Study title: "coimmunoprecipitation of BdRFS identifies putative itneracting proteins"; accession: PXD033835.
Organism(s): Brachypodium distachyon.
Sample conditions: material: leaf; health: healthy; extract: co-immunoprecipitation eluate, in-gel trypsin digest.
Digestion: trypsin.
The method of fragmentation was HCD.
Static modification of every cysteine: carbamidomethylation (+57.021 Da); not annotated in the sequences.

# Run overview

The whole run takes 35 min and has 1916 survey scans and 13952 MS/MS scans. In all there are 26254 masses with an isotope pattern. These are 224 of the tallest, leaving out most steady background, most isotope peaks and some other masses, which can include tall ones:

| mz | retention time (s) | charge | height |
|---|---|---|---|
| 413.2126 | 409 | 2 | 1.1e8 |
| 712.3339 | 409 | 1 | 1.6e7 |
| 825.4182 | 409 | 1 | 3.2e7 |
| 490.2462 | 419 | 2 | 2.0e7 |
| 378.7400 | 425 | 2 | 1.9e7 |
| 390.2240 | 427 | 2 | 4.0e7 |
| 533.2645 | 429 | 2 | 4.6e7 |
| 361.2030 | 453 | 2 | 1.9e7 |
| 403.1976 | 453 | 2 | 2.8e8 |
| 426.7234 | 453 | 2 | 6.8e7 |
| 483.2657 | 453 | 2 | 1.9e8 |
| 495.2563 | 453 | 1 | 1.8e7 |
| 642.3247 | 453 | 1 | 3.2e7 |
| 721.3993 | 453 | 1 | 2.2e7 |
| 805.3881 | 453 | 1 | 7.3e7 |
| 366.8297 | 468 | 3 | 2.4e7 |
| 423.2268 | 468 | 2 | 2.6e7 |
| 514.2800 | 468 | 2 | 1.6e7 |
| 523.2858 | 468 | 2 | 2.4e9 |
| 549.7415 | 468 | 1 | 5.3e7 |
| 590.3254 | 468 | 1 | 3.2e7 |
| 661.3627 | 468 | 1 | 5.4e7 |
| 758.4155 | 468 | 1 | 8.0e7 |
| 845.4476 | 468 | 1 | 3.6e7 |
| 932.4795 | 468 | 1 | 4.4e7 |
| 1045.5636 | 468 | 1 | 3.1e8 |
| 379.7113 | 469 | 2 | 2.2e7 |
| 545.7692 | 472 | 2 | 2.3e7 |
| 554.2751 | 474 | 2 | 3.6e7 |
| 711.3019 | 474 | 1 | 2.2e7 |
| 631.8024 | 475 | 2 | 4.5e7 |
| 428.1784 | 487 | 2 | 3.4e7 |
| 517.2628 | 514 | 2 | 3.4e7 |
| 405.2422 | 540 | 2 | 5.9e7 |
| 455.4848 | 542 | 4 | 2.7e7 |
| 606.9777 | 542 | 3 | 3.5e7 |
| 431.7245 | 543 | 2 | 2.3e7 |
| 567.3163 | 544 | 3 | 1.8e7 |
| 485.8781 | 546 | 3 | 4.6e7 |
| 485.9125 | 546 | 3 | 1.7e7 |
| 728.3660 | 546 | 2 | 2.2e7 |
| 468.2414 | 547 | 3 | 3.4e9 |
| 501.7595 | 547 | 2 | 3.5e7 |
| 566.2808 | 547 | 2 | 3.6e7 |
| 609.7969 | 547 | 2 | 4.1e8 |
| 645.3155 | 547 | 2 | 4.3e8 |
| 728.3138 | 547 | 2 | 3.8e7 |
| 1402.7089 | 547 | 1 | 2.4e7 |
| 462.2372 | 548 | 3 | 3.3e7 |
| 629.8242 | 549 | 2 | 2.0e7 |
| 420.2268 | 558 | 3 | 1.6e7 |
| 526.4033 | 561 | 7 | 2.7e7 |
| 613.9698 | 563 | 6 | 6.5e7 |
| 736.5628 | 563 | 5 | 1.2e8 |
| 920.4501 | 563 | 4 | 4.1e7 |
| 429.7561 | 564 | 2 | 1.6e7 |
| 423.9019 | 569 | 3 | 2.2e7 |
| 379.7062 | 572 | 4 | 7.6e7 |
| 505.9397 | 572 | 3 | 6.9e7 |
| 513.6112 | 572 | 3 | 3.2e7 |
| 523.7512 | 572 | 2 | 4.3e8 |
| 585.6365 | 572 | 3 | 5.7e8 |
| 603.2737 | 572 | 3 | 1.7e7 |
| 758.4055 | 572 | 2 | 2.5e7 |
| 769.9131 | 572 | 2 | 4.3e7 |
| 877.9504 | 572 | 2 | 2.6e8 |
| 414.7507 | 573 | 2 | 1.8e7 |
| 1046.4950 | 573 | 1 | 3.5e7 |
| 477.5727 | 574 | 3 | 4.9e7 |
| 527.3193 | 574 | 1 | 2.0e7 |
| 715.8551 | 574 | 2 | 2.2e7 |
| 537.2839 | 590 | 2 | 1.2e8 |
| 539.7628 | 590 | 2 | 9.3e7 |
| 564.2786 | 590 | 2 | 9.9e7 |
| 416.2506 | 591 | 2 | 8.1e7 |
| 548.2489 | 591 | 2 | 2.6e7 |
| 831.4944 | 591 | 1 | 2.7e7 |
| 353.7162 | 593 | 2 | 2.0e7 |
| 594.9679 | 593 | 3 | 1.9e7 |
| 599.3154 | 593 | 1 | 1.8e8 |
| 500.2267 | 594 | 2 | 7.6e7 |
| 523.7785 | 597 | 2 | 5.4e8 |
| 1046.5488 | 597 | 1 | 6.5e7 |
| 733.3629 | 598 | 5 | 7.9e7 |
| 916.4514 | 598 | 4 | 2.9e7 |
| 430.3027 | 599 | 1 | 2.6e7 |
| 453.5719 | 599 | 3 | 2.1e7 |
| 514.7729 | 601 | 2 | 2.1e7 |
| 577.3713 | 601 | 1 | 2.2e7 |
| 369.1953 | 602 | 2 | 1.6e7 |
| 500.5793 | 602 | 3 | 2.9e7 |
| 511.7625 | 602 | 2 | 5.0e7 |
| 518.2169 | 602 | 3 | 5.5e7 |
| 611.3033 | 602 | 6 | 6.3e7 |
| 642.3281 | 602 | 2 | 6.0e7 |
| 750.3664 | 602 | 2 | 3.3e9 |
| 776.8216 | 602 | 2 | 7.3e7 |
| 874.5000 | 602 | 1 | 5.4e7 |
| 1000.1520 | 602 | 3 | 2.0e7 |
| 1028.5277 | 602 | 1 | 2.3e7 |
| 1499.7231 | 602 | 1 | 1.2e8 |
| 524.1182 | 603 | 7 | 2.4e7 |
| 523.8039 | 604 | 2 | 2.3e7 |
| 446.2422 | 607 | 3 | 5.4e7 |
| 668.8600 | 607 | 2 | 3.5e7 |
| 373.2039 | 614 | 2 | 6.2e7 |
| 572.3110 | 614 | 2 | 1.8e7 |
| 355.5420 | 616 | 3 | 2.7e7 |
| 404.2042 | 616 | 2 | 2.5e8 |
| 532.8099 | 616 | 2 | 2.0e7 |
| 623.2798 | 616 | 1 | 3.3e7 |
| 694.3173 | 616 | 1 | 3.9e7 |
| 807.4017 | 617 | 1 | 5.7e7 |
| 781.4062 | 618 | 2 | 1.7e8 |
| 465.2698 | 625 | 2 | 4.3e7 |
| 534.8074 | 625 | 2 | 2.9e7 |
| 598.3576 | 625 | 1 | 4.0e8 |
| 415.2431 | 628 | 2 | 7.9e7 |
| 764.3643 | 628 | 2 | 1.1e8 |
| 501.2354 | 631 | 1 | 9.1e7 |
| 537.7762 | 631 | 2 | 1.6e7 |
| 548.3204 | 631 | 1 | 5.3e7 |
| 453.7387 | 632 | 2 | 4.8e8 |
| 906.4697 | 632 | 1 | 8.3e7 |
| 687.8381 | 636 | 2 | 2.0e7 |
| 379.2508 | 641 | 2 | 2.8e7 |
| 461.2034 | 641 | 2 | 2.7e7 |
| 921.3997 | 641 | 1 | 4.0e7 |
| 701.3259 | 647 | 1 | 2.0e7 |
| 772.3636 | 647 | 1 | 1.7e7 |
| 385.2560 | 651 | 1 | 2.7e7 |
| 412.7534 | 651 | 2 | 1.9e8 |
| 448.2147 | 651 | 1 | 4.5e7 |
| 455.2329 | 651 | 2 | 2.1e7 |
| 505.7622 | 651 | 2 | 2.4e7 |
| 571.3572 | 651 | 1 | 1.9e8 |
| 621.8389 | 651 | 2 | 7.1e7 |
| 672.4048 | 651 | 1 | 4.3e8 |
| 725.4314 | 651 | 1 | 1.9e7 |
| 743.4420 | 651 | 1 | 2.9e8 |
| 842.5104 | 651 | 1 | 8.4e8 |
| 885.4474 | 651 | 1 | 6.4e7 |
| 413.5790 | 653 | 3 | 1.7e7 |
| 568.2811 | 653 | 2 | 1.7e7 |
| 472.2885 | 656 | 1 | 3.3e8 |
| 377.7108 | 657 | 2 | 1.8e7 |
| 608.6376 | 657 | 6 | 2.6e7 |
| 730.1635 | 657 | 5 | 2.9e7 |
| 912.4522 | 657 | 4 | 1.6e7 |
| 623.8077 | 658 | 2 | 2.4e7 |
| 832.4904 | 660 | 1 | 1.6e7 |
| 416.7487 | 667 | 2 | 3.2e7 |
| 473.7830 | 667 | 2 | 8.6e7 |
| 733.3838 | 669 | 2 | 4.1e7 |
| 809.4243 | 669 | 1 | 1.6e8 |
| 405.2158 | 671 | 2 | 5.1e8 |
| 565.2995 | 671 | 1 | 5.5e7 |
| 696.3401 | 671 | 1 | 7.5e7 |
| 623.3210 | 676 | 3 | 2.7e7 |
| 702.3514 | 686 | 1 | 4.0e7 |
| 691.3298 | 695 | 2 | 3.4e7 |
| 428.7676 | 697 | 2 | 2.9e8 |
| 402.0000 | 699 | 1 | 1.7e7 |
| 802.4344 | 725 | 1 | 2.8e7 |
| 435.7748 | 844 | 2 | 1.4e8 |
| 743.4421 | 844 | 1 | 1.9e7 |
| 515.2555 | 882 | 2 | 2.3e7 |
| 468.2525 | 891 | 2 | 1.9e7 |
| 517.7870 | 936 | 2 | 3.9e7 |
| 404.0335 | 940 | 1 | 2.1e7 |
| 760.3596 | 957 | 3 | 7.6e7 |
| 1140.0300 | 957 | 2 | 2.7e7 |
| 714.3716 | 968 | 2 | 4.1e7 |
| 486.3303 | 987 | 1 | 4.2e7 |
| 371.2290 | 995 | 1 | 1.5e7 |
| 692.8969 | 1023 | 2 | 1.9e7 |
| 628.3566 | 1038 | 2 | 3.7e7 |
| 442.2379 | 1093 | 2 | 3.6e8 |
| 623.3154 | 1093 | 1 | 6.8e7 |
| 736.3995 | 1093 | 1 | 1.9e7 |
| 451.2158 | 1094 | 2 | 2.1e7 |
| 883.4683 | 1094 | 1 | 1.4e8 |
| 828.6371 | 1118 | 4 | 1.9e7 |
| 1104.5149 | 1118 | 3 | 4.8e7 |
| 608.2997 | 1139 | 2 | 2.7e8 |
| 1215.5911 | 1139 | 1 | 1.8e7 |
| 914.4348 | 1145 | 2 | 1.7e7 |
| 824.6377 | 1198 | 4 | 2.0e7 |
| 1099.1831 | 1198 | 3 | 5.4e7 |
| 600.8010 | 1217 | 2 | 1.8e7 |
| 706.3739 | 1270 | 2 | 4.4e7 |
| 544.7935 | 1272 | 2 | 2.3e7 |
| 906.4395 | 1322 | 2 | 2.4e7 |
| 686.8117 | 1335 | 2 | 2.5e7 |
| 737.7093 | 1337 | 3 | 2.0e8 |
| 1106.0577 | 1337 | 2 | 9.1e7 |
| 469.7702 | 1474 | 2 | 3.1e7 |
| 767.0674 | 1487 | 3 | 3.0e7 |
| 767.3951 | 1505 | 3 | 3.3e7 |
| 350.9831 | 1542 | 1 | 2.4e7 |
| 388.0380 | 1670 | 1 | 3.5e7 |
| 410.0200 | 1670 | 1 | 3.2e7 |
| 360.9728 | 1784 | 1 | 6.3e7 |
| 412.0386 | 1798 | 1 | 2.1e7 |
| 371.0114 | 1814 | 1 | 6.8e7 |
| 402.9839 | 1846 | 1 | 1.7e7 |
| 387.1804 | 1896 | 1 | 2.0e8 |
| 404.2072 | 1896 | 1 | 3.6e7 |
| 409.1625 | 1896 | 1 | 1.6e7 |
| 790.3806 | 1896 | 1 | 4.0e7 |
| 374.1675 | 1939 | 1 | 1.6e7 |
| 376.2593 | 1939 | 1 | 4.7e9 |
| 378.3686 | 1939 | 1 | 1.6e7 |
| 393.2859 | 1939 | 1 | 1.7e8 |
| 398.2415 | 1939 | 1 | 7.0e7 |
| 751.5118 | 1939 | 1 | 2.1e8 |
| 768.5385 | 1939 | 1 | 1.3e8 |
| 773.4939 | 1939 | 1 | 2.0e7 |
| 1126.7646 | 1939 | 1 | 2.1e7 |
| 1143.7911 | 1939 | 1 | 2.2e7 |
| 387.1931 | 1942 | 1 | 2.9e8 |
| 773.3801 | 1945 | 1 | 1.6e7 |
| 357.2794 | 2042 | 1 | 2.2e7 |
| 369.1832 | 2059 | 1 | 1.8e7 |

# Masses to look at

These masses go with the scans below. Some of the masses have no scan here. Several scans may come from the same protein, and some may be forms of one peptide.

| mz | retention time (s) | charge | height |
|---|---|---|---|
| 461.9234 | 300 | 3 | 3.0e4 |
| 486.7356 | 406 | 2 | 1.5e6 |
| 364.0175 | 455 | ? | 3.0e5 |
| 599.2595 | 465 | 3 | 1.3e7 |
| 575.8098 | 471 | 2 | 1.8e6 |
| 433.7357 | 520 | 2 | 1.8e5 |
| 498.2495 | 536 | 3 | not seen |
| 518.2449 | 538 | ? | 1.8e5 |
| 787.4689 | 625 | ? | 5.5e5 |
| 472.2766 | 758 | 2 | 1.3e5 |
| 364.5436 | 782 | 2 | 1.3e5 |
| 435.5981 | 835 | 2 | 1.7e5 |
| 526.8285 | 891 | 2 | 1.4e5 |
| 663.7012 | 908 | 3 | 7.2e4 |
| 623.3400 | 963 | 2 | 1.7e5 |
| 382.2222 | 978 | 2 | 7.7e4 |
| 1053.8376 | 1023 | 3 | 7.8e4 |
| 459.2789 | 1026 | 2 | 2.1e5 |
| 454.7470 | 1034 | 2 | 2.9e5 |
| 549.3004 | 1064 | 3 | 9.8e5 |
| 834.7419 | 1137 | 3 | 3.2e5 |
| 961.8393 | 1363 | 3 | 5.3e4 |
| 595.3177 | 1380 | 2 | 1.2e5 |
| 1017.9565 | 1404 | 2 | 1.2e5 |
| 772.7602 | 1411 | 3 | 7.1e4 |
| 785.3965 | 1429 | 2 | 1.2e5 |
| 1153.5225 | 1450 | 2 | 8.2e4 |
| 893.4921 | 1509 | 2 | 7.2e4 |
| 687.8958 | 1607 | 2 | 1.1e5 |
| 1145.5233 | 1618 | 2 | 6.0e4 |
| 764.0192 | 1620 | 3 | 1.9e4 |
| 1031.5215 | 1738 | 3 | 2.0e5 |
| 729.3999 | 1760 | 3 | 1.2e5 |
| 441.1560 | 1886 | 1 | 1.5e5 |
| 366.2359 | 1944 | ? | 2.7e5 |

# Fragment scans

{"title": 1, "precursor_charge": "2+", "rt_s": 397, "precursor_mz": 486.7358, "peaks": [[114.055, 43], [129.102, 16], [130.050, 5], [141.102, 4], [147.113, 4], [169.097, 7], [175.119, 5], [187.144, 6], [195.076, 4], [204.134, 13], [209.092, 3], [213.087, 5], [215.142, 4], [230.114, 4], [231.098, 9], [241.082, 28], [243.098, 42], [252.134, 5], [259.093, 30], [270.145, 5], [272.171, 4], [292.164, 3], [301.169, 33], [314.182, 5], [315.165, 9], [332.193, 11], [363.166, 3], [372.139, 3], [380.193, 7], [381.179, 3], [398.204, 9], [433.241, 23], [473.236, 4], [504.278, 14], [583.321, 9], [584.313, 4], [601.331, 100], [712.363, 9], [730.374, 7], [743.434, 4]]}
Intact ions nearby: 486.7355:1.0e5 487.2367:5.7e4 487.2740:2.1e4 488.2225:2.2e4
Peak identities: 147.113: y1+, 204.134: y2+, 332.193: y3+, 433.241: y4+, 504.278: y5+, 601.331: y6+, 301.169: y6++, 730.374: y7+, 114.055: b1+, 243.098: b2+, 372.139: b3+, 129.102: y1-H2O+, 314.182: y3-H2O+, 315.165: y3-NH3+, 583.321: y6-H2O+, 292.164: y6-H2O++, 712.363: y7-H2O+, 141.102: int. PA-CO, 169.097: int. PA, 230.114: int. TQ, 231.098: int. EE-CO, 241.082: int. EE-H2O, 252.134: int. PAT-H2O, 259.093: int. EE, 270.145: int. PAT, 398.204: int. PATQ
Peptide call: (ac)-AEEPATQGK
Match confidence: almost certain, 99%
Source protein: Small nuclear ribonucleoprotein Sm D2 (LOC100831115, I1HVJ4)

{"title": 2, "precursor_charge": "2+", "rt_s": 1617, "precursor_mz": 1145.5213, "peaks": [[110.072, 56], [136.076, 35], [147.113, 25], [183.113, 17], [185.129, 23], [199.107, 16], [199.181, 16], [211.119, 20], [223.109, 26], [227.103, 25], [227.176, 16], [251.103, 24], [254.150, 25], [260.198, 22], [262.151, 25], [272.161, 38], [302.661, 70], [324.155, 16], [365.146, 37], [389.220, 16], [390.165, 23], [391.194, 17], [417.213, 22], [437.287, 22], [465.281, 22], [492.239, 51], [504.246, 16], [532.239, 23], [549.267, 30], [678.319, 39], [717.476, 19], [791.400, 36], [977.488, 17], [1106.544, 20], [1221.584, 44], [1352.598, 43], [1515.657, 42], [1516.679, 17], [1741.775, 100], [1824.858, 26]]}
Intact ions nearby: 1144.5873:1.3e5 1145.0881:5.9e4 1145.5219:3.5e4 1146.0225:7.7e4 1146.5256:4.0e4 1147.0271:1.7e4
Peak identities: 262.151: y2+, 391.194: y3+, 492.239: y4+, 678.319: y5+, 791.400: y6+, 977.488: y8+, 1106.544: y9+, 1221.584: y10+, 1352.598: y11+, 1515.657: y12+, 1741.775: y14+, 185.129: b2+, 272.161: b3+, 549.267: b5+, 254.150: b3-H2O+, 417.213: b4-H2O+, 532.239: b5-NH3+, 199.107: int. PE-CO, 223.109: int. SY-CO, 227.103: int. PE, 251.103: int. SY, 365.146: int. SYN, 390.165: int. PEY, 136.076: imm(Y)
Peptide call: LASYNPEYMDESVLWTESR
Match confidence: almost certain, 99%
Source protein: PH domain-containing protein (LOC100824481, I1HC41)

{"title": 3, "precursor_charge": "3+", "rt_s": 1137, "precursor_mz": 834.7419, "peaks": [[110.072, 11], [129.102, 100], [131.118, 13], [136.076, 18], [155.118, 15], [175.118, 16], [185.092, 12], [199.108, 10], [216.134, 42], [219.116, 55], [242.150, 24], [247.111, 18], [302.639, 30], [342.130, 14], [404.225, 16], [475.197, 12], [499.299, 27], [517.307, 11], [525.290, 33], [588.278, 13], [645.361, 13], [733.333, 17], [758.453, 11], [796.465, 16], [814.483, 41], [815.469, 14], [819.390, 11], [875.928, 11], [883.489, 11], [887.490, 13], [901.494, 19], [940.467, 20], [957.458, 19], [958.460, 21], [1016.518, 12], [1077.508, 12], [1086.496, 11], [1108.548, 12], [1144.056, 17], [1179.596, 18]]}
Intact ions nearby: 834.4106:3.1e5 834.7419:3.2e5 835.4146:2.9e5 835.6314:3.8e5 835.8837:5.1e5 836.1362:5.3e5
Peak identities: 175.118: y1+, 525.290: y5+, 940.467: y9+, 1077.508: y10+, 819.390: y15++, 875.928: y16++, 957.458: y17++, 247.111: b2+, 475.197: b4+, 588.278: b5+, 733.333: b6-H2O+, 219.116: a2+, 110.072: imm(H), 136.076: imm(Y)
Peptide call: M(ox)VNNIYLNFDALHGDKDHGGVR at M+1
Match confidence: highly likely, 90%
Source protein: PH domain-containing protein (LOC100824481, I1HC41)

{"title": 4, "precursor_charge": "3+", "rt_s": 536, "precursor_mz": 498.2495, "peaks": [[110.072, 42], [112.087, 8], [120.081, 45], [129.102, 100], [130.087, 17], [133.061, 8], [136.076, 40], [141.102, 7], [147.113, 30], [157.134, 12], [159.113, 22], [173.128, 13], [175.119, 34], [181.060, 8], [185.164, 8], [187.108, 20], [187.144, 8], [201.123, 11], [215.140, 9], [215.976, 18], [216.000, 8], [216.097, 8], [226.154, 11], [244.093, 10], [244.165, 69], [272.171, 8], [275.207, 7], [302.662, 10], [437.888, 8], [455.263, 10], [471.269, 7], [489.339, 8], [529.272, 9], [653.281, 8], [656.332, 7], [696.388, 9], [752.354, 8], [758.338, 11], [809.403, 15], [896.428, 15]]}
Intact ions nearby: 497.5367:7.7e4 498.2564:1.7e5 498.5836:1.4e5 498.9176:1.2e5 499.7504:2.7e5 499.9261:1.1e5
Peak identities: nothing assigned
Peptide call: no reliable match

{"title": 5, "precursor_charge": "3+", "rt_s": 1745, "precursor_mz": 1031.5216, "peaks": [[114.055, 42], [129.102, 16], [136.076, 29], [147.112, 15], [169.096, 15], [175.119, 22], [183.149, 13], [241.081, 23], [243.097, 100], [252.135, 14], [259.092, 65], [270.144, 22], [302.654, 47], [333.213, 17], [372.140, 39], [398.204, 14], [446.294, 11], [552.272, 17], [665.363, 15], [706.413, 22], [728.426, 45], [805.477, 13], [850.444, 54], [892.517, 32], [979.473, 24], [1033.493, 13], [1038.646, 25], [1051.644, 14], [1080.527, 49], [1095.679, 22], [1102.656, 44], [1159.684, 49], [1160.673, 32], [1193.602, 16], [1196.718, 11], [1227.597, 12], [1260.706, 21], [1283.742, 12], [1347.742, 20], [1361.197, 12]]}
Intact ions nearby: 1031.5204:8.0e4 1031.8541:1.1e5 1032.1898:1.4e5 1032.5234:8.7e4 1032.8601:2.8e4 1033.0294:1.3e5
Against scan 1, the neutral mass is about 2120.09 Da heavier. Shared peaks include that scan's b1+, b2+, b3+ and y1+. Shifted by that mass, divided by the ion's charge: that scan's y6++ to 1361.197 (y25++ here).
Peak identities: 147.112: y1+, 333.213: y3+, 446.294: y4+, 706.413: y6+, 805.477: y7+, 892.517: y8+, 1102.656: y10+, 1159.684: y11+, 1260.706: y12+, 1347.742: y13+, 1361.197: y25++, 114.055: b1+, 243.097: b2+, 372.140: b3+, 129.102: y1-H2O+, 1095.679: y11-CH4SO+, 1196.718: y12-CH4SO+, 665.363: y13-H2O++, 1193.602: b11-H2O+, 169.096: int. PA, 241.081: int. EE-H2O, 252.135: int. PAT-H2O, 259.092: int. EE, 270.144: int. PAT, 398.204: int. PATQ
Peptide call: (ac)-AEEPATQGKKEEEEFSTGPLSVLM(ox)LSVK
Match confidence: highly likely, 90%
Source protein: Small nuclear ribonucleoprotein Sm D2 (LOC100831115, I1HVJ4)

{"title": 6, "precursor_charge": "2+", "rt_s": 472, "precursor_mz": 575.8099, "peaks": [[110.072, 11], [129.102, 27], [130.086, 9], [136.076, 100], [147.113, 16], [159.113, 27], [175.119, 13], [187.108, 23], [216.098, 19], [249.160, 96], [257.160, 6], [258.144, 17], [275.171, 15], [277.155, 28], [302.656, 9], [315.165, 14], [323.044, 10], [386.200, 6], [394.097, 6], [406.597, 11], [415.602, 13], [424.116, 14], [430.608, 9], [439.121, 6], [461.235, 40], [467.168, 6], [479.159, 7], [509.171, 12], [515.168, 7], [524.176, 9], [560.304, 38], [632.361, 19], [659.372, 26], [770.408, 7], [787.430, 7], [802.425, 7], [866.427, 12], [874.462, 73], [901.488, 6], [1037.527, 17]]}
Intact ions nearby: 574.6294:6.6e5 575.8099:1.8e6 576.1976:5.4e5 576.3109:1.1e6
Peak identities: 147.113: y1+, 275.171: y2+, 461.235: y4+, 560.304: y5+, 659.372: y6+, 787.430: y7+, 874.462: y8+, 1037.527: y9+, 277.155: b2+, 129.102: y1-H2O+, 130.086: y1-NH3+, 257.160: y2-H2O+, 258.144: y2-NH3+, 386.200: y3-H2O+, 770.408: y7-NH3+, 249.160: a2+, 216.098: int. SQ, 315.165: int. SQV, 136.076: imm(Y)
Peptide call: IYSQVVGEQK
Match confidence: almost certain, 99%
Source protein: SNU114 homolog (LOC100834476, I1GXF6)

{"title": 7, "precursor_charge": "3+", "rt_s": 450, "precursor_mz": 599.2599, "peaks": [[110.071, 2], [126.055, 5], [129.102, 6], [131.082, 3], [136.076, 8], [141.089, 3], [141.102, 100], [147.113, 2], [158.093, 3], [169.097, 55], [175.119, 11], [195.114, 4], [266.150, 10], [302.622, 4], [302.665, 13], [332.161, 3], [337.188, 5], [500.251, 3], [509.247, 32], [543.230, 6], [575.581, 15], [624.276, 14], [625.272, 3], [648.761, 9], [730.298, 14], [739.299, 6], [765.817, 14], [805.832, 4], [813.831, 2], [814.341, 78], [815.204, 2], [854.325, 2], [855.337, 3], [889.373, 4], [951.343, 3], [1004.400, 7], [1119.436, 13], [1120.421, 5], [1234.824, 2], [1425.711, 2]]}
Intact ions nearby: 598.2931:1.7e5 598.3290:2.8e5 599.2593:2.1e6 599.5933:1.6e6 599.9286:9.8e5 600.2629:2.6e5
Peak identities: 175.119: y1+, 509.247: y5+, 624.276: y6+, 739.299: y7+, 854.325: y8+, 648.761: y13++, 730.298: y14++, 765.817: y15++, 814.341: y16++, 543.230: y16+++, 575.581: y17+++, 169.097: b2+, 266.150: b3+, 337.188: b4+, 500.251: b5+, 158.093: y1-NH3+, 951.343: y9-H2O+, 805.832: y16-NH3++, 141.102: a2+, 195.114: int. PP, 332.161: int. PAY, 136.076: imm(Y)
Peptide call: APPAYGGGRDDDDGGYGR
Match confidence: almost certain, 99%
Source protein: PH domain-containing protein (LOC100824481, I1HC41)

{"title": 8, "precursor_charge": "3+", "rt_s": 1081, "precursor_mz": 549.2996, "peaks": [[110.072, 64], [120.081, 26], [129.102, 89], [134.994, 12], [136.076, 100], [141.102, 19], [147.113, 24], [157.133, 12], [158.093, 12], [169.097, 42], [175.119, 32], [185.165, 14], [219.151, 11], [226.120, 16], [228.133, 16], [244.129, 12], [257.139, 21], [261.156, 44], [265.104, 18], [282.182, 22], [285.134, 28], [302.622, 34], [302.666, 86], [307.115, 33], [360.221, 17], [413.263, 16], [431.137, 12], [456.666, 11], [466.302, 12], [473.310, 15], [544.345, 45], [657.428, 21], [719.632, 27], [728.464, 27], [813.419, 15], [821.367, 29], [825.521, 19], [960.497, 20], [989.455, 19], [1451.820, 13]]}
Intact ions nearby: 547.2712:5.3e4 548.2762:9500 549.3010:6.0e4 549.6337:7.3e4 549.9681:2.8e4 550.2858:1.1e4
Peak identities: 147.113: y1+, 261.156: y2+, 360.221: y3+, 473.310: y4+, 544.345: y5+, 657.428: y6+, 728.464: y7+, 825.521: y8+, 413.263: y8++, 821.367: b7+, 989.455: b9+, 129.102: y1-H2O+, 244.129: y2-NH3+, 282.182: int. PAI, 466.302: int. PAIAL, 136.076: imm(Y)
Peptide call: VKDEEGYPAIALVNK
Match confidence: almost certain, 99%
Source protein: PH domain-containing protein (LOC100824481, I1HC41)

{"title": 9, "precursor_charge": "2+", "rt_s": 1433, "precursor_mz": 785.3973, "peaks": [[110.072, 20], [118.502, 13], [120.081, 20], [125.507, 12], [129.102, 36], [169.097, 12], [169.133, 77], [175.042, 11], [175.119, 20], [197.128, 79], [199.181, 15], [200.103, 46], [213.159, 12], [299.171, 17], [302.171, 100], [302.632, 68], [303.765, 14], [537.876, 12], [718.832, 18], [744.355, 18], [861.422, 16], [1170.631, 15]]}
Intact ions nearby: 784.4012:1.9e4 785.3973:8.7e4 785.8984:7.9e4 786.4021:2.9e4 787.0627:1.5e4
Peak identities: nothing assigned
Peptide call: no reliable match

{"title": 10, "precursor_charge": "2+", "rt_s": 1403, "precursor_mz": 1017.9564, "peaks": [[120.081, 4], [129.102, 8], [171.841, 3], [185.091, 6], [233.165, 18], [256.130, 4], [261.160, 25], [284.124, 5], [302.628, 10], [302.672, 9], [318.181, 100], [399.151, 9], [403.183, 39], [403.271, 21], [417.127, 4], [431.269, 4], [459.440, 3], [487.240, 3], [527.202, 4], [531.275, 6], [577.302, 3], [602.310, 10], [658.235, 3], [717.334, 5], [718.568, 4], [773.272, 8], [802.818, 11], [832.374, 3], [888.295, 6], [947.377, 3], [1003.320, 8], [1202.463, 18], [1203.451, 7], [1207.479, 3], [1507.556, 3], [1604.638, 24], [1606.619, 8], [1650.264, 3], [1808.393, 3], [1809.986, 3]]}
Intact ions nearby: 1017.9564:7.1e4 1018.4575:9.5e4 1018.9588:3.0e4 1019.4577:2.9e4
Peak identities: 403.183: y4+, 531.275: y5+, 602.310: y6+, 717.334: y7+, 832.374: y8+, 947.377: y9+, 1507.556: y14+, 1604.638: y15+, 802.818: y15++, 261.160: b2+, 318.181: b3+, 431.269: b4+, 233.165: a2+, 403.271: a4+, 185.091: int. PS, 256.130: int. PSA, 284.124: int. PGE, 399.151: int. PGED, 417.127: int. DDDA, 120.081: imm(F)
Peptide call: IFGLPGEDQMDDDAKPSAE
Match confidence: almost certain, 99%
Source protein: Pre-mRNA-processing factor 19 (LOC100829617, I1I4J3)

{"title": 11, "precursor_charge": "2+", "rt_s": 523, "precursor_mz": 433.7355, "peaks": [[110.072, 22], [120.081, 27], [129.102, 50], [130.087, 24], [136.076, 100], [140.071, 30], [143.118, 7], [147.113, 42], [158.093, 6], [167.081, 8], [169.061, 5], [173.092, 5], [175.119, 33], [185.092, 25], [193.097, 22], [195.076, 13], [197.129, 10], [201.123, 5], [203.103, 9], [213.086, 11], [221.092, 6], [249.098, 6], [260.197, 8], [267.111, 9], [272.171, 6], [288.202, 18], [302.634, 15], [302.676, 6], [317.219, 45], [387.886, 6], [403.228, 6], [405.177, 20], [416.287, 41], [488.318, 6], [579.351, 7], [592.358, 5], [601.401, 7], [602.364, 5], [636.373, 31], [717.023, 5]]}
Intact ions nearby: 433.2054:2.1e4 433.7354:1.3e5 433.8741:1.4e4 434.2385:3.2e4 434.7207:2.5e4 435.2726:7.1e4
Peak identities: 147.113: y1+, 260.197: y2+, 317.219: y3+, 416.287: y4+, 579.351: y5+, 636.373: y6+, 129.102: y1-H2O+, 130.087: y1-NH3+, 213.086: b2-H2O+, 203.103: a2+, 193.097: int. GY-CO, 221.092: int. GY, 136.076: imm(Y)
Peptide call: ETGYVGLK
Match confidence: almost certain, 99%
Source protein: ubiquitinyl hydrolase 1 (LOC100834129, I1IIC2)

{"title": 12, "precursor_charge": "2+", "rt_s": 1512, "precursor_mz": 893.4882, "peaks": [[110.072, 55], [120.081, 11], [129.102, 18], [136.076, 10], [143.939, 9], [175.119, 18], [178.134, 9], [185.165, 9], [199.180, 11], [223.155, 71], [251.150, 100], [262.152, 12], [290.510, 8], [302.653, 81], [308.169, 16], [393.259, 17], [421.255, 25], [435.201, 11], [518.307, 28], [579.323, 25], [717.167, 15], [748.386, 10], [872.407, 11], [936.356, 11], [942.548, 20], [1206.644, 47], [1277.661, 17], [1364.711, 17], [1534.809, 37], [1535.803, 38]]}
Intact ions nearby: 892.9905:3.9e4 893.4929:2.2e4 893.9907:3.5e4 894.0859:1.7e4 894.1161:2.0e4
Peak identities: 175.119: y1+, 518.307: y4+, 748.386: y6+, 1206.644: y10+, 1534.809: y14+, 251.150: b2+, 308.169: b3+, 421.255: b4+, 579.323: b6+, 1364.711: b13+, 223.155: a2+, 393.259: a4+, 110.072: imm(H), 120.081: imm(F), 136.076: imm(Y), 1535.803: y14+ 13C
Peptide call: HLGLSAPVYVTEPVFR at M+1
Match confidence: almost certain, 99%
Source protein: Cleavage and polyadenylation specificity factor subunit 2 (LOC100830470, A0A0Q3EYM6)

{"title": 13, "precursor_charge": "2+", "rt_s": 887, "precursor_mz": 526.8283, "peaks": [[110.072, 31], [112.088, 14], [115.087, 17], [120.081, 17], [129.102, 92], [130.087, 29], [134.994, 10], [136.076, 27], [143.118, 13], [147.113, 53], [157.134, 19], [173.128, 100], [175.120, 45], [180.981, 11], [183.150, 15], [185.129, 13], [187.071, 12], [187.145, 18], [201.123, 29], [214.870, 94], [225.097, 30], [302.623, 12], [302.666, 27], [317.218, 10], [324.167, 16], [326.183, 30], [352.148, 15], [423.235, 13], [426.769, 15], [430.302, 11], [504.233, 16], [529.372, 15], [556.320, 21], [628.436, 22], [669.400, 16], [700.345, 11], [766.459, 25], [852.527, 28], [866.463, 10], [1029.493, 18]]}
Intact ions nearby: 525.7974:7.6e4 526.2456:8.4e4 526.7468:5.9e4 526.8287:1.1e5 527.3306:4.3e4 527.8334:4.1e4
Peak identities: 147.113: y1+, 317.218: y3+, 430.302: y4+, 529.372: y5+, 628.436: y6+, 852.527: y8+, 426.769: y8++, 201.123: b2+, 129.102: y1-H2O+, 130.087: y1-NH3+, 173.128: a2+, 324.167: int. SHV, 423.235: int. SHVV, 110.072: imm(H)
Peptide call: SISHVVIGLK
Match confidence: almost certain, 99%
Source protein: RuvB-like helicase (LOC100835511, I1HT67)

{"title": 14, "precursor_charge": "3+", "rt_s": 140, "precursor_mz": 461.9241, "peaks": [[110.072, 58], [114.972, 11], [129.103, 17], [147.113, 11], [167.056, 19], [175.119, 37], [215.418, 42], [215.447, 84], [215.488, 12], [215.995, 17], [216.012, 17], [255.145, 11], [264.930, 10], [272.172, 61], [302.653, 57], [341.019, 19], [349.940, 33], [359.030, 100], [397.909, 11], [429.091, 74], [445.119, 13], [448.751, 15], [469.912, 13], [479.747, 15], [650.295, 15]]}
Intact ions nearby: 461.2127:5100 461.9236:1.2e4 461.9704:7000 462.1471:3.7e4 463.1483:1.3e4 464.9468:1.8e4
Peak identities: nothing assigned
Peptide call: no reliable match

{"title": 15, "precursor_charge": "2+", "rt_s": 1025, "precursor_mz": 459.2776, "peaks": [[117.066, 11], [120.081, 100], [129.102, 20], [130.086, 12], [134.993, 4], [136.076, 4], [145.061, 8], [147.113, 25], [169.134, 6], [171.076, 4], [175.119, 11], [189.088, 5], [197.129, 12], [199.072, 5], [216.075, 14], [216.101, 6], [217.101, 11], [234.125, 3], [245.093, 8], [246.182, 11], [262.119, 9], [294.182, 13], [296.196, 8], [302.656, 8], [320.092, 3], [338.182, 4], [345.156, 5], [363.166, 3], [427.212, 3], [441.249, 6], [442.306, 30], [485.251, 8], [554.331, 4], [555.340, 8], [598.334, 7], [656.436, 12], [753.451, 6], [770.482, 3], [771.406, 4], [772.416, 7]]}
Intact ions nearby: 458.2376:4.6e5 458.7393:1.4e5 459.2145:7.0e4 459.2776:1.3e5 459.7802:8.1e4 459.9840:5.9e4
Peak identities: 147.113: y1+, 246.182: y2+, 442.306: y4+, 656.436: y6+, 770.482: y7+, 262.119: b2+, 363.166: b3+, 129.102: y1-H2O+, 130.086: y1-NH3+, 753.451: y7-NH3+, 245.093: b2-NH3+, 345.156: b3-H2O+, 234.125: a2+, 169.134: int. PV-CO, 197.129: int. PV, 216.101: int. NT, 296.196: int. PVV, 120.081: imm(F)
Peptide call: FNTLPVVK
Match confidence: almost certain, 99%
Source protein: SNU114 homolog (LOC100834476, I1GXF6)

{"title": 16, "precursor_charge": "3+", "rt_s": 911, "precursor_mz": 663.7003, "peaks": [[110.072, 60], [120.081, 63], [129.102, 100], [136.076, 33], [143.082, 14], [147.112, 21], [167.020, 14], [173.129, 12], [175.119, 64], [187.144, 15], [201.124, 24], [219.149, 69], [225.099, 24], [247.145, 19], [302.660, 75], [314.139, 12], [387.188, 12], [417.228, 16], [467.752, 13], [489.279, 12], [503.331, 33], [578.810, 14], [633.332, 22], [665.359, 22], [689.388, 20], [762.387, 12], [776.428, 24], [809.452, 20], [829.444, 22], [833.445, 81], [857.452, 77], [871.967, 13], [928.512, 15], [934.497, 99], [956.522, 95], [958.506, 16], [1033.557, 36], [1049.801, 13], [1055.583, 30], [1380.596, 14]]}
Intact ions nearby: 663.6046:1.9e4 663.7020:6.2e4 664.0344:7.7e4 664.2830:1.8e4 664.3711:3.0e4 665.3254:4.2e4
Peak identities: 175.119: y1+, 503.331: y4+, 689.388: y6+, 776.428: y7+, 833.445: y8+, 417.228: y8++, 934.497: y9+, 467.752: y9++, 1033.557: y10+, 871.967: y16++, 247.145: b2+, 857.452: b7+, 956.522: b8+, 1055.583: b9+, 219.149: a2+, 173.129: int. VT-CO, 201.124: int. VT, 120.081: imm(F)
Peptide call: FVPRDELVVTGSADKTVR
Match confidence: almost certain, 99%
Source protein: Pre-mRNA-processing factor 19 (LOC100829617, I1I4J3)

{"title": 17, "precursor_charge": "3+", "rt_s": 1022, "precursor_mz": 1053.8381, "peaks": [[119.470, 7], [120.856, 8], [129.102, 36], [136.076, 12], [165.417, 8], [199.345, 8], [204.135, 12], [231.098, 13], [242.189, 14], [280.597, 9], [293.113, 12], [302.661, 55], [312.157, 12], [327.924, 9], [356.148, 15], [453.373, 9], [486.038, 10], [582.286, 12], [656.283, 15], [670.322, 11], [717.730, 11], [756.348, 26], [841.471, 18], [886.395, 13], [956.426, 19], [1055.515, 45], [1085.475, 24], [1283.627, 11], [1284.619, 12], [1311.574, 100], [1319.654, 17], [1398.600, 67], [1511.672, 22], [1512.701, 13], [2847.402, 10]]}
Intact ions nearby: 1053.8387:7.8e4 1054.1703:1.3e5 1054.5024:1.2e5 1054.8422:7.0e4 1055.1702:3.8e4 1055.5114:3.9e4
Peak identities: 204.135: y2+, 582.286: y6+, 756.348: y8+, 956.426: y10+, 1085.475: y11+, 1311.574: y13+, 656.283: y13++, 1398.600: y14+, 1511.672: y15+, 242.189: b2+, 841.471: b7+, 1319.654: b11+, 129.102: y1-H2O+, 231.098: int. TE, 293.113: int. YE, 136.076: imm(Y)
Peptide call: IKENKEVYEGEVTELSPEEAESSTGGYGK
Match confidence: highly likely, 90%
Source protein: RuvB-like helicase (LOC100835511, I1HT67)

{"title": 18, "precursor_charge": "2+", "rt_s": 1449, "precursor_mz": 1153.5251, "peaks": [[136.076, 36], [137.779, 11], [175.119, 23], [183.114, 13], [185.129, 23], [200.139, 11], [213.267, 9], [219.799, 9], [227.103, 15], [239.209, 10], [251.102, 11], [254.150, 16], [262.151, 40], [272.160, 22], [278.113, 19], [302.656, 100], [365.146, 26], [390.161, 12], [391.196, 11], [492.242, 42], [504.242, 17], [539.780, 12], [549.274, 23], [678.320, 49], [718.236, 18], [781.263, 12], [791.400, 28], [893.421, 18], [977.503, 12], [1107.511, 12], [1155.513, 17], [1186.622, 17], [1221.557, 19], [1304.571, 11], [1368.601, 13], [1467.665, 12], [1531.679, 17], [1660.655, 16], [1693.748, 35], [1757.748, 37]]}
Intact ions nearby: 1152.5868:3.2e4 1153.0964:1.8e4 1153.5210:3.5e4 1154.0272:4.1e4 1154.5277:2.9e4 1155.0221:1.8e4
Compared with scan 2, the neutral mass is about 16.01 Da heavier. Recurring here: that scan's b5+, y2+, y3+, y4+, y5+, y6+, y8+ and y10+. Shifted by that mass: that scan's y11+ to 1368.601, y12+ to 1531.679, y14+ to 1757.748.
Peak identities: 175.119: y1+, 262.151: y2+, 391.196: y3+, 492.242: y4+, 678.320: y5+, 791.400: y6+, 977.503: y8+, 1221.557: y10+, 1368.601: y11+, 1531.679: y12+, 1757.748: y14+, 185.129: b2+, 272.160: b3+, 549.274: b5+, 1467.665: y12-CH4SO+, 254.150: b3-H2O+, 227.103: int. PE, 251.102: int. SY, 278.113: int. YN, 365.146: int. SYN, 136.076: imm(Y)
Peptide call: LASYNPEYM(ox)DESVLWTESR
Match confidence: almost certain, 99%
Source protein: PH domain-containing protein (LOC100824481, I1HC41)

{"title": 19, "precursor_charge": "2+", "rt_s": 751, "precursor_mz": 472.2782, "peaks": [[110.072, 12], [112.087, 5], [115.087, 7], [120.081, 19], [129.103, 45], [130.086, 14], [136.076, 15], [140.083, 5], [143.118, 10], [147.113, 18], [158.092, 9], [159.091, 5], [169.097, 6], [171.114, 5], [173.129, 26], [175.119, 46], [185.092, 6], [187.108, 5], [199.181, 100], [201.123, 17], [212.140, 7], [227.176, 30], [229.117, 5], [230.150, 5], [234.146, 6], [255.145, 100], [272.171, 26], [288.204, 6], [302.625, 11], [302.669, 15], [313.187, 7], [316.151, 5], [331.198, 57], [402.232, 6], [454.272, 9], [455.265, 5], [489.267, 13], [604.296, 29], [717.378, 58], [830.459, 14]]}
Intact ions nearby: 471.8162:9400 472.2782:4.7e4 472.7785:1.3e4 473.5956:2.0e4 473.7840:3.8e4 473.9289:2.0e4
Peak identities: 147.113: y1+, 234.146: y2+, 331.198: y3+, 402.232: y4+, 489.267: y5+, 604.296: y6+, 717.378: y7+, 830.459: y8+, 227.176: b2+, 129.103: y1-H2O+, 130.086: y1-NH3+, 313.187: y3-H2O+, 199.181: a2+, 169.097: int. AP, 185.092: int. PS, 201.123: int. LD-CO, 229.117: int. LD, 316.151: int. LDS
Peptide call: LLLDSAPSK
Match confidence: almost certain, 99%
Source protein: Cleavage and polyadenylation specificity factor subunit 2 (LOC100830470, A0A0Q3EYM6)

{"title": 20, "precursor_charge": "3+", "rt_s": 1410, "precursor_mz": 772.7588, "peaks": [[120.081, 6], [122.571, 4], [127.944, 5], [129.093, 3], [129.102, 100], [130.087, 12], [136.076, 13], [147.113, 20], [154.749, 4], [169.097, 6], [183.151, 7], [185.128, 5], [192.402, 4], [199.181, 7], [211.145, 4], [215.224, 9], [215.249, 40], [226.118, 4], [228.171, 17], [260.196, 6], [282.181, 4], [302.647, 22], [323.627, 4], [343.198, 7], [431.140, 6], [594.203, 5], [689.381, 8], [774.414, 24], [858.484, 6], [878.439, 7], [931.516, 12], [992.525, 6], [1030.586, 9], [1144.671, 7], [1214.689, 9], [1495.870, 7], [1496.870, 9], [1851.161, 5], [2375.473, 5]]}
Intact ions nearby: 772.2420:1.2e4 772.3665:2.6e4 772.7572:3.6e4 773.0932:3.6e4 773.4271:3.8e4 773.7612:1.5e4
Relative to scan 8, this peptide measures about 670.38 Da heavier. The peaks in common include scan 8's y1+. Moved by the same mass: that scan's y2+ to 931.516 (y9+ here), y3+ to 1030.586 (y10+ here), y8+ to 1495.870 (y15+ here).
Peak identities: 147.113: y1+, 260.196: y2+, 689.381: y7+, 931.516: y9+, 1030.586: y10+, 1214.689: y12+, 1495.870: y15+, 858.484: y17++, 228.171: b2+, 343.198: b3+, 129.102: y1-H2O+, 130.087: y1-NH3+, 211.145: b2-NH3+, 282.181: int. PAI, 431.140: int. DEEG, 136.076: imm(Y), 1496.870: y15+ 13C
Peptide call: VKDEEGYPAIALVNKATGEALK
Match confidence: highly likely, 90%
Source protein: PH domain-containing protein (LOC100824481, I1HC41)

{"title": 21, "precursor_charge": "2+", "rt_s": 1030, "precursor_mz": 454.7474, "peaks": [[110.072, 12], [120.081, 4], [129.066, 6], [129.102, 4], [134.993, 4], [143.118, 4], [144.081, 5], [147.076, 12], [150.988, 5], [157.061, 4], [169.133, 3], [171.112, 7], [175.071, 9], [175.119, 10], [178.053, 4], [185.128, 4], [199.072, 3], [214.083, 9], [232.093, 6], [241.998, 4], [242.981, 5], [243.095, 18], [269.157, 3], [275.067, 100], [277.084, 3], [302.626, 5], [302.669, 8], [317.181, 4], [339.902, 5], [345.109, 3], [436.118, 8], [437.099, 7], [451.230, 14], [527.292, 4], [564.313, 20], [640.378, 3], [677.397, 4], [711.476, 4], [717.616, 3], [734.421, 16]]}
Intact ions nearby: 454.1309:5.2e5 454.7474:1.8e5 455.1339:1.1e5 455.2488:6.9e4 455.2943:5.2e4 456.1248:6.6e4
Peak identities: 175.119: y1+, 451.230: y3+, 564.313: y4+, 677.397: y5+, 734.421: y6+, 175.071: b2+, 232.093: b3+, 157.061: b2-H2O+, 214.083: b3-H2O+, 147.076: a2+, 120.081: imm(F)
Peptide call: SSGLLFER
Match confidence: almost certain, 99%
Source protein: Pre-mRNA-processing factor 19 (LOC100829617, I1I4J3)

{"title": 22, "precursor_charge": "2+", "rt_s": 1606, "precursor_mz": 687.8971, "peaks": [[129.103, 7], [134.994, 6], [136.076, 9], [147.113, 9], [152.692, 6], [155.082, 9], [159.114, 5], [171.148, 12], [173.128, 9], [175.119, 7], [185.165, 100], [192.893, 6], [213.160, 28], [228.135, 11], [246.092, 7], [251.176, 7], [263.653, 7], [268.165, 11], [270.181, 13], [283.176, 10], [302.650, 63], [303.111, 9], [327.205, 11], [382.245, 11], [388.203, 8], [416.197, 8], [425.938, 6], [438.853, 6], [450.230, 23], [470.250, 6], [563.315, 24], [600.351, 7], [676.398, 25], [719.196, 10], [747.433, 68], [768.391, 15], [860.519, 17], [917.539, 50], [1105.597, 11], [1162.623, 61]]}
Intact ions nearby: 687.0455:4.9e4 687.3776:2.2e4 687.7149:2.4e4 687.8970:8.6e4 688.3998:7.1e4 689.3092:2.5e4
Peak identities: 175.119: y1+, 450.230: y4+, 563.315: y5+, 676.398: y6+, 747.433: y7+, 860.519: y8+, 917.539: y9+, 1105.597: y11+, 1162.623: y12+, 213.160: b2+, 270.181: b3+, 327.205: b4+, 185.165: a2+, 228.135: int. LGG, 246.092: int. GGM, 303.111: int. GGMG
Peptide call: VLGGMGIAILSTSR
Match confidence: almost certain, 99%
Source protein: Small ribosomal subunit protein uS8c (rps8, B3TN85)

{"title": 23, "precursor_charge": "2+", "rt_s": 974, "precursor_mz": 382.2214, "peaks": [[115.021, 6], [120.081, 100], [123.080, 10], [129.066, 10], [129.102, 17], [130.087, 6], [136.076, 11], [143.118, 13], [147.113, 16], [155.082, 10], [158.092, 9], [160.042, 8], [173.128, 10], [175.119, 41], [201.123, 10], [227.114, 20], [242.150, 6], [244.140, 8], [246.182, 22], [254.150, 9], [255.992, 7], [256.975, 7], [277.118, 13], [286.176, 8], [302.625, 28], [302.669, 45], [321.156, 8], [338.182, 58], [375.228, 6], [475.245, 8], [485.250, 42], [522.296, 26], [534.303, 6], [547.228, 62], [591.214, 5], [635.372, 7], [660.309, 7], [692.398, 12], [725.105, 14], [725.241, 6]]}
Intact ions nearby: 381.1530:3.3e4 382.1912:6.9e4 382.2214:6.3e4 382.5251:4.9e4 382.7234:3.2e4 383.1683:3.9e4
Peak identities: 147.113: y1+, 246.182: y2+, 375.228: y3+, 522.296: y4+, 635.372: y5+, 692.398: y6+, 129.066: b2+, 242.150: b3+, 129.102: y1-H2O+, 130.087: y1-NH3+, 120.081: imm(F)
Peptide call: AGLFEVK
Match confidence: almost certain, 99%
Source protein: T-complex protein 1 subunit gamma (LOC100835308, I1GYA4)

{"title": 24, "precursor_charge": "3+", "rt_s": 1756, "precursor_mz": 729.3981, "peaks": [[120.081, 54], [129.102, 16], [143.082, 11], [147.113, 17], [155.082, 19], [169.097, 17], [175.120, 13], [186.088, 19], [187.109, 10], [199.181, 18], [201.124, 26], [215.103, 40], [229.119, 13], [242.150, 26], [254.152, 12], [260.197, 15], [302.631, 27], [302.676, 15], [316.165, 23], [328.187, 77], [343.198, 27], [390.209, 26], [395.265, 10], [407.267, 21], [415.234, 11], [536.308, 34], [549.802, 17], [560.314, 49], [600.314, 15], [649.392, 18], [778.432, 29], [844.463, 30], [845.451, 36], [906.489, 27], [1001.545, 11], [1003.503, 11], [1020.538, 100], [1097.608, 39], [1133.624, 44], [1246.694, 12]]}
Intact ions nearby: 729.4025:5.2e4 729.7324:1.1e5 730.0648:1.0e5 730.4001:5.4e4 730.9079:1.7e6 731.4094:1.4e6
Peak identities: 175.120: y1+, 390.209: y4+, 560.314: y6+, 844.463: y9+, 1097.608: y12+, 143.082: b2+, 242.150: b3+, 343.198: b4+, 254.152: int. PGV, 316.165: int. PAF, 415.234: int. PAFV, 600.314: int. PAFVGQ, 120.081: imm(F)
Peptide call: AAVTPAFVGQFPGVNGLGISGAR
Match confidence: highly likely, 90%
Source protein: Germin-like protein (BRADI_3g37680v3, A0A2K2D1T6)

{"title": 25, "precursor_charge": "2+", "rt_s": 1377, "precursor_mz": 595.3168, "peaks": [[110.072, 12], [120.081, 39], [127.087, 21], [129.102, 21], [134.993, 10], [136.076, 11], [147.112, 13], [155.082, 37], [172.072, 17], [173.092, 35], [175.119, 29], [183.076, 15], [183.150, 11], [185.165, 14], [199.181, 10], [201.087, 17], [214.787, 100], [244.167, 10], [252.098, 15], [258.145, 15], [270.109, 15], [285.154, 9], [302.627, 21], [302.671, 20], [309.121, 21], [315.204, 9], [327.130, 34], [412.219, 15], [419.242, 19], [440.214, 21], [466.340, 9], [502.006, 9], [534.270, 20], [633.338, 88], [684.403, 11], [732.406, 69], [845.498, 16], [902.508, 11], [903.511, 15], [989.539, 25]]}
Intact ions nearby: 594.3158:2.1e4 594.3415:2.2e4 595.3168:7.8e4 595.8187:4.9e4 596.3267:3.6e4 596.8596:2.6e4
Peak identities: 175.119: y1+, 419.242: y3+, 534.270: y4+, 633.338: y5+, 732.406: y6+, 845.498: y7+, 902.508: y8+, 989.539: y9+, 201.087: b2+, 183.076: b2-H2O+, 270.109: b3-H2O+, 327.130: b4-H2O+, 440.214: b5-H2O+, 173.092: a2+, 258.145: int. SGL
Peptide call: EASGLVVDMIR
Match confidence: almost certain, 99%
Source protein: RuvB-like helicase (LOC100835511, I1HT67)

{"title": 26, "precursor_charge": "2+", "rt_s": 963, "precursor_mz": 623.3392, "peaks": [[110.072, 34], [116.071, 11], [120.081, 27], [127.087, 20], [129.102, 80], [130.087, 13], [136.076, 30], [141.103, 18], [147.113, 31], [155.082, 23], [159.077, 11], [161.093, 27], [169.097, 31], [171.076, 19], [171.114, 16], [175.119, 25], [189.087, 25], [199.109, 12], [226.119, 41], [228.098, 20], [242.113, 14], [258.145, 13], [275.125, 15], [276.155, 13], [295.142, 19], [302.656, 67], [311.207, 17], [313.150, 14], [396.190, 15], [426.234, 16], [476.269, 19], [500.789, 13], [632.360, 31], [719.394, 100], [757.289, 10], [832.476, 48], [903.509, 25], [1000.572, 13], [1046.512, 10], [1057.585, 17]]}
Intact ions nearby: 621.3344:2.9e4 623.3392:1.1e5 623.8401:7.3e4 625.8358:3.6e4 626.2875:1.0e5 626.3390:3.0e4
Peak identities: 147.113: y1+, 276.155: y2+, 476.269: y4+, 632.360: y6+, 719.394: y7+, 832.476: y8+, 903.509: y9+, 1000.572: y10+, 500.789: y10++, 1057.585: y11+, 189.087: b2+, 129.102: y1-H2O+, 130.087: y1-NH3+, 258.145: y2-H2O+, 171.076: b2-H2O+, 228.098: b3-H2O+, 396.190: b5-H2O+, 161.093: a2+, 127.087: int. GP-CO, 141.103: int. PA-CO, 155.082: int. GP, 169.097: int. PA, 226.119: int. GPA, 242.113: int. SGP, 313.150: int. SGPA, 426.234: int. PALSG
Peptide call: TSGPALSGVSLEK
Match confidence: almost certain, 99%
Source protein: Glabrous enhancer-binding protein-like DBD domain-containing protein (LOC100827898, A0A0Q3INF3)

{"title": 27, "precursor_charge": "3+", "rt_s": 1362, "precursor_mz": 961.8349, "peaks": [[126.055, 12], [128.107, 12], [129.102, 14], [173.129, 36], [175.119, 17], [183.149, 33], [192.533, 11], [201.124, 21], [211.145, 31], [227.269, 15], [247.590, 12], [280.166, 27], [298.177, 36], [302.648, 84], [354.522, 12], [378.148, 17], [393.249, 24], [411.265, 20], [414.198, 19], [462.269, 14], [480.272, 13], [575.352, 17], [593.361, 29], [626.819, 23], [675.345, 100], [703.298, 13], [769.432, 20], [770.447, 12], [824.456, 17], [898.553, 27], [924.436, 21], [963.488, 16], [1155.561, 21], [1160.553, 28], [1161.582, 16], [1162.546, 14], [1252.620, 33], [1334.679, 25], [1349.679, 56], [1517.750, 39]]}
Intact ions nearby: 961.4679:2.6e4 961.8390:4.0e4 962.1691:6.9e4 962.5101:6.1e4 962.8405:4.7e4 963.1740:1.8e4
Peak identities: 175.119: y1+, 769.432: y7+, 1155.561: y11+, 1252.620: y12+, 626.819: y12++, 1349.679: y13+, 675.345: y13++, 201.124: b2+, 298.177: b3+, 411.265: b4+, 280.166: b3-H2O+, 393.249: b4-H2O+, 593.361: b6-H2O+, 173.129: a2+, 183.149: int. LP-CO, 211.145: int. LP, 414.198: int. PSQT
Peptide call: SLPISLPSQTPSSAPAPPPSSDLGSSHIR
Match confidence: highly likely, 90%
Source protein: SUF system FeS cluster assembly SufBD core domain-containing protein (LOC100825497, I1HBL2)

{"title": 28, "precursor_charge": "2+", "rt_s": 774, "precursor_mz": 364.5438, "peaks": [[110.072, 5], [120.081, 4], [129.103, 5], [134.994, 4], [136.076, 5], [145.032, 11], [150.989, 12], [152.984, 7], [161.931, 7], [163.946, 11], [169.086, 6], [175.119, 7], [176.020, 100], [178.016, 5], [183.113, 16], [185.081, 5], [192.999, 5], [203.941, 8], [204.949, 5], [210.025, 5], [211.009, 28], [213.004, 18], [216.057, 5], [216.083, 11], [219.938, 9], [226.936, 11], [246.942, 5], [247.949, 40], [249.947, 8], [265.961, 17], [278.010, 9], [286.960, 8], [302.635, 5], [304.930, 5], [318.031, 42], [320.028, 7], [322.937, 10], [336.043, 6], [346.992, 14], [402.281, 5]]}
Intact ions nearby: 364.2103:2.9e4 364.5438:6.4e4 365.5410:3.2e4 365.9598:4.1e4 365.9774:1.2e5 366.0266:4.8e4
Peak identities: nothing assigned
Peptide call: not identified

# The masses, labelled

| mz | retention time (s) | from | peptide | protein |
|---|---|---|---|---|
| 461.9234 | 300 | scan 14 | not assigned | - |
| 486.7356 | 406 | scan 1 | (ac)-AEEPATQGK | Small nuclear ribonucleoprotein Sm D2 (I1HVJ4) |
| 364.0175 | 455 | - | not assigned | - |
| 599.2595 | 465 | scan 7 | APPAYGGGRDDDDGGYGR | PH domain-containing protein (I1HC41) |
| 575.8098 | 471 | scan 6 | IYSQVVGEQK | SNU114 homolog (I1GXF6) |
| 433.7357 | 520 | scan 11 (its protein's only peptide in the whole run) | ETGYVGLK | ubiquitinyl hydrolase 1 (I1IIC2) (rests on one peptide) |
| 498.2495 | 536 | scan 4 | not assigned | - |
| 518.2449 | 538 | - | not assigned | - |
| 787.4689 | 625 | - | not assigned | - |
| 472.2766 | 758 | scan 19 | LLLDSAPSK | Cleavage and polyadenylation specificity factor subunit 2 (A0A0Q3EYM6) |
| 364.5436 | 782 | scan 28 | not assigned | - |
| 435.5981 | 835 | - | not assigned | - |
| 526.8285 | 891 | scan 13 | SISHVVIGLK | RuvB-like helicase (I1HT67) |
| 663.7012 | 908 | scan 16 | FVPRDELVVTGSADKTVR | Pre-mRNA-processing factor 19 (I1I4J3) |
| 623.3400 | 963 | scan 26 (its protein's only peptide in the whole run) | TSGPALSGVSLEK | Glabrous enhancer-binding protein-like DBD domain-containing protein (A0A0Q3INF3) (rests on one peptide) |
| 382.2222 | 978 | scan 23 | AGLFEVK | T-complex protein 1 subunit gamma (I1GYA4) |
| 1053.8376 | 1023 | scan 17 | IKENKEVYEGEVTELSPEEAESSTGGYGK | RuvB-like helicase (I1HT67) |
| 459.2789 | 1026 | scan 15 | FNTLPVVK | SNU114 homolog (I1GXF6) |
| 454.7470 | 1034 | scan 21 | SSGLLFER | Pre-mRNA-processing factor 19 (I1I4J3) |
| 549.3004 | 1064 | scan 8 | VKDEEGYPAIALVNK | PH domain-containing protein (I1HC41) |
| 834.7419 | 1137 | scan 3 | M(ox)VNNIYLNFDALHGDKDHGGVR at M+1 | PH domain-containing protein (I1HC41) |
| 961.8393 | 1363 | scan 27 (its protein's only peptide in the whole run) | SLPISLPSQTPSSAPAPPPSSDLGSSHIR | SUF system FeS cluster assembly SufBD core domain-containing protein (I1HBL2) (rests on one peptide) |
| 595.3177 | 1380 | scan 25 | EASGLVVDMIR | RuvB-like helicase (I1HT67) |
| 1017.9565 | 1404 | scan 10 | IFGLPGEDQMDDDAKPSAE | Pre-mRNA-processing factor 19 (I1I4J3) |
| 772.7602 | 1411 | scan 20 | VKDEEGYPAIALVNKATGEALK | PH domain-containing protein (I1HC41) |
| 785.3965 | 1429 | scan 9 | not assigned | - |
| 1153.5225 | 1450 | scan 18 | LASYNPEYM(ox)DESVLWTESR | PH domain-containing protein (I1HC41) |
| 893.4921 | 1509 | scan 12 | HLGLSAPVYVTEPVFR at M+1 | Cleavage and polyadenylation specificity factor subunit 2 (A0A0Q3EYM6) |
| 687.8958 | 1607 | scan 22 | VLGGMGIAILSTSR | rps8 |
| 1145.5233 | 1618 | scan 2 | LASYNPEYMDESVLWTESR | PH domain-containing protein (I1HC41) |
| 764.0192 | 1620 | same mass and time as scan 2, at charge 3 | LASYNPEYMDESVLWTESR | PH domain-containing protein (I1HC41) |
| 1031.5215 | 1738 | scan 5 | (ac)-AEEPATQGKKEEEEFSTGPLSVLM(ox)LSVK | Small nuclear ribonucleoprotein Sm D2 (I1HVJ4) |
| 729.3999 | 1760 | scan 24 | AAVTPAFVGQFPGVNGLGISGAR | Germin-like protein (A0A2K2D1T6) |
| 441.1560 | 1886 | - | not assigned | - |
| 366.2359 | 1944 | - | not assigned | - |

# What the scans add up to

- Scans 1 and 5: 2 peptides of Small nuclear ribonucleoprotein Sm D2 (LOC100831115, I1HVJ4). These scans cover residues 2-29 of its 106 residues.
- Scans 2, 3, 7, 8, 18 and 20: 5 peptides of PH domain-containing protein (LOC100824481, I1HC41). These scans cover residues 71-88, 225-246, 257-275 and 286-307 of its 330 residues.
- Scans 6 and 15: 2 peptides of SNU114 homolog (LOC100834476, I1GXF6). These scans cover residues 402-411 and 604-611 of its 995 residues.
- Scans 10, 16 and 21: 3 peptides of Pre-mRNA-processing factor 19 (LOC100829617, I1I4J3). These scans cover residues 18-25, 271-288 and 509-527 of its 527 residues.
- Scans 12 and 19: 2 peptides of Cleavage and polyadenylation specificity factor subunit 2 (LOC100830470, A0A0Q3EYM6). These scans cover residues 77-92 and 520-528 of its 739 residues.
- Scans 13, 17 and 25: 3 peptides of RuvB-like helicase (LOC100835511, I1HT67). These scans cover residues 47-57 and 124-162 of its 455 residues.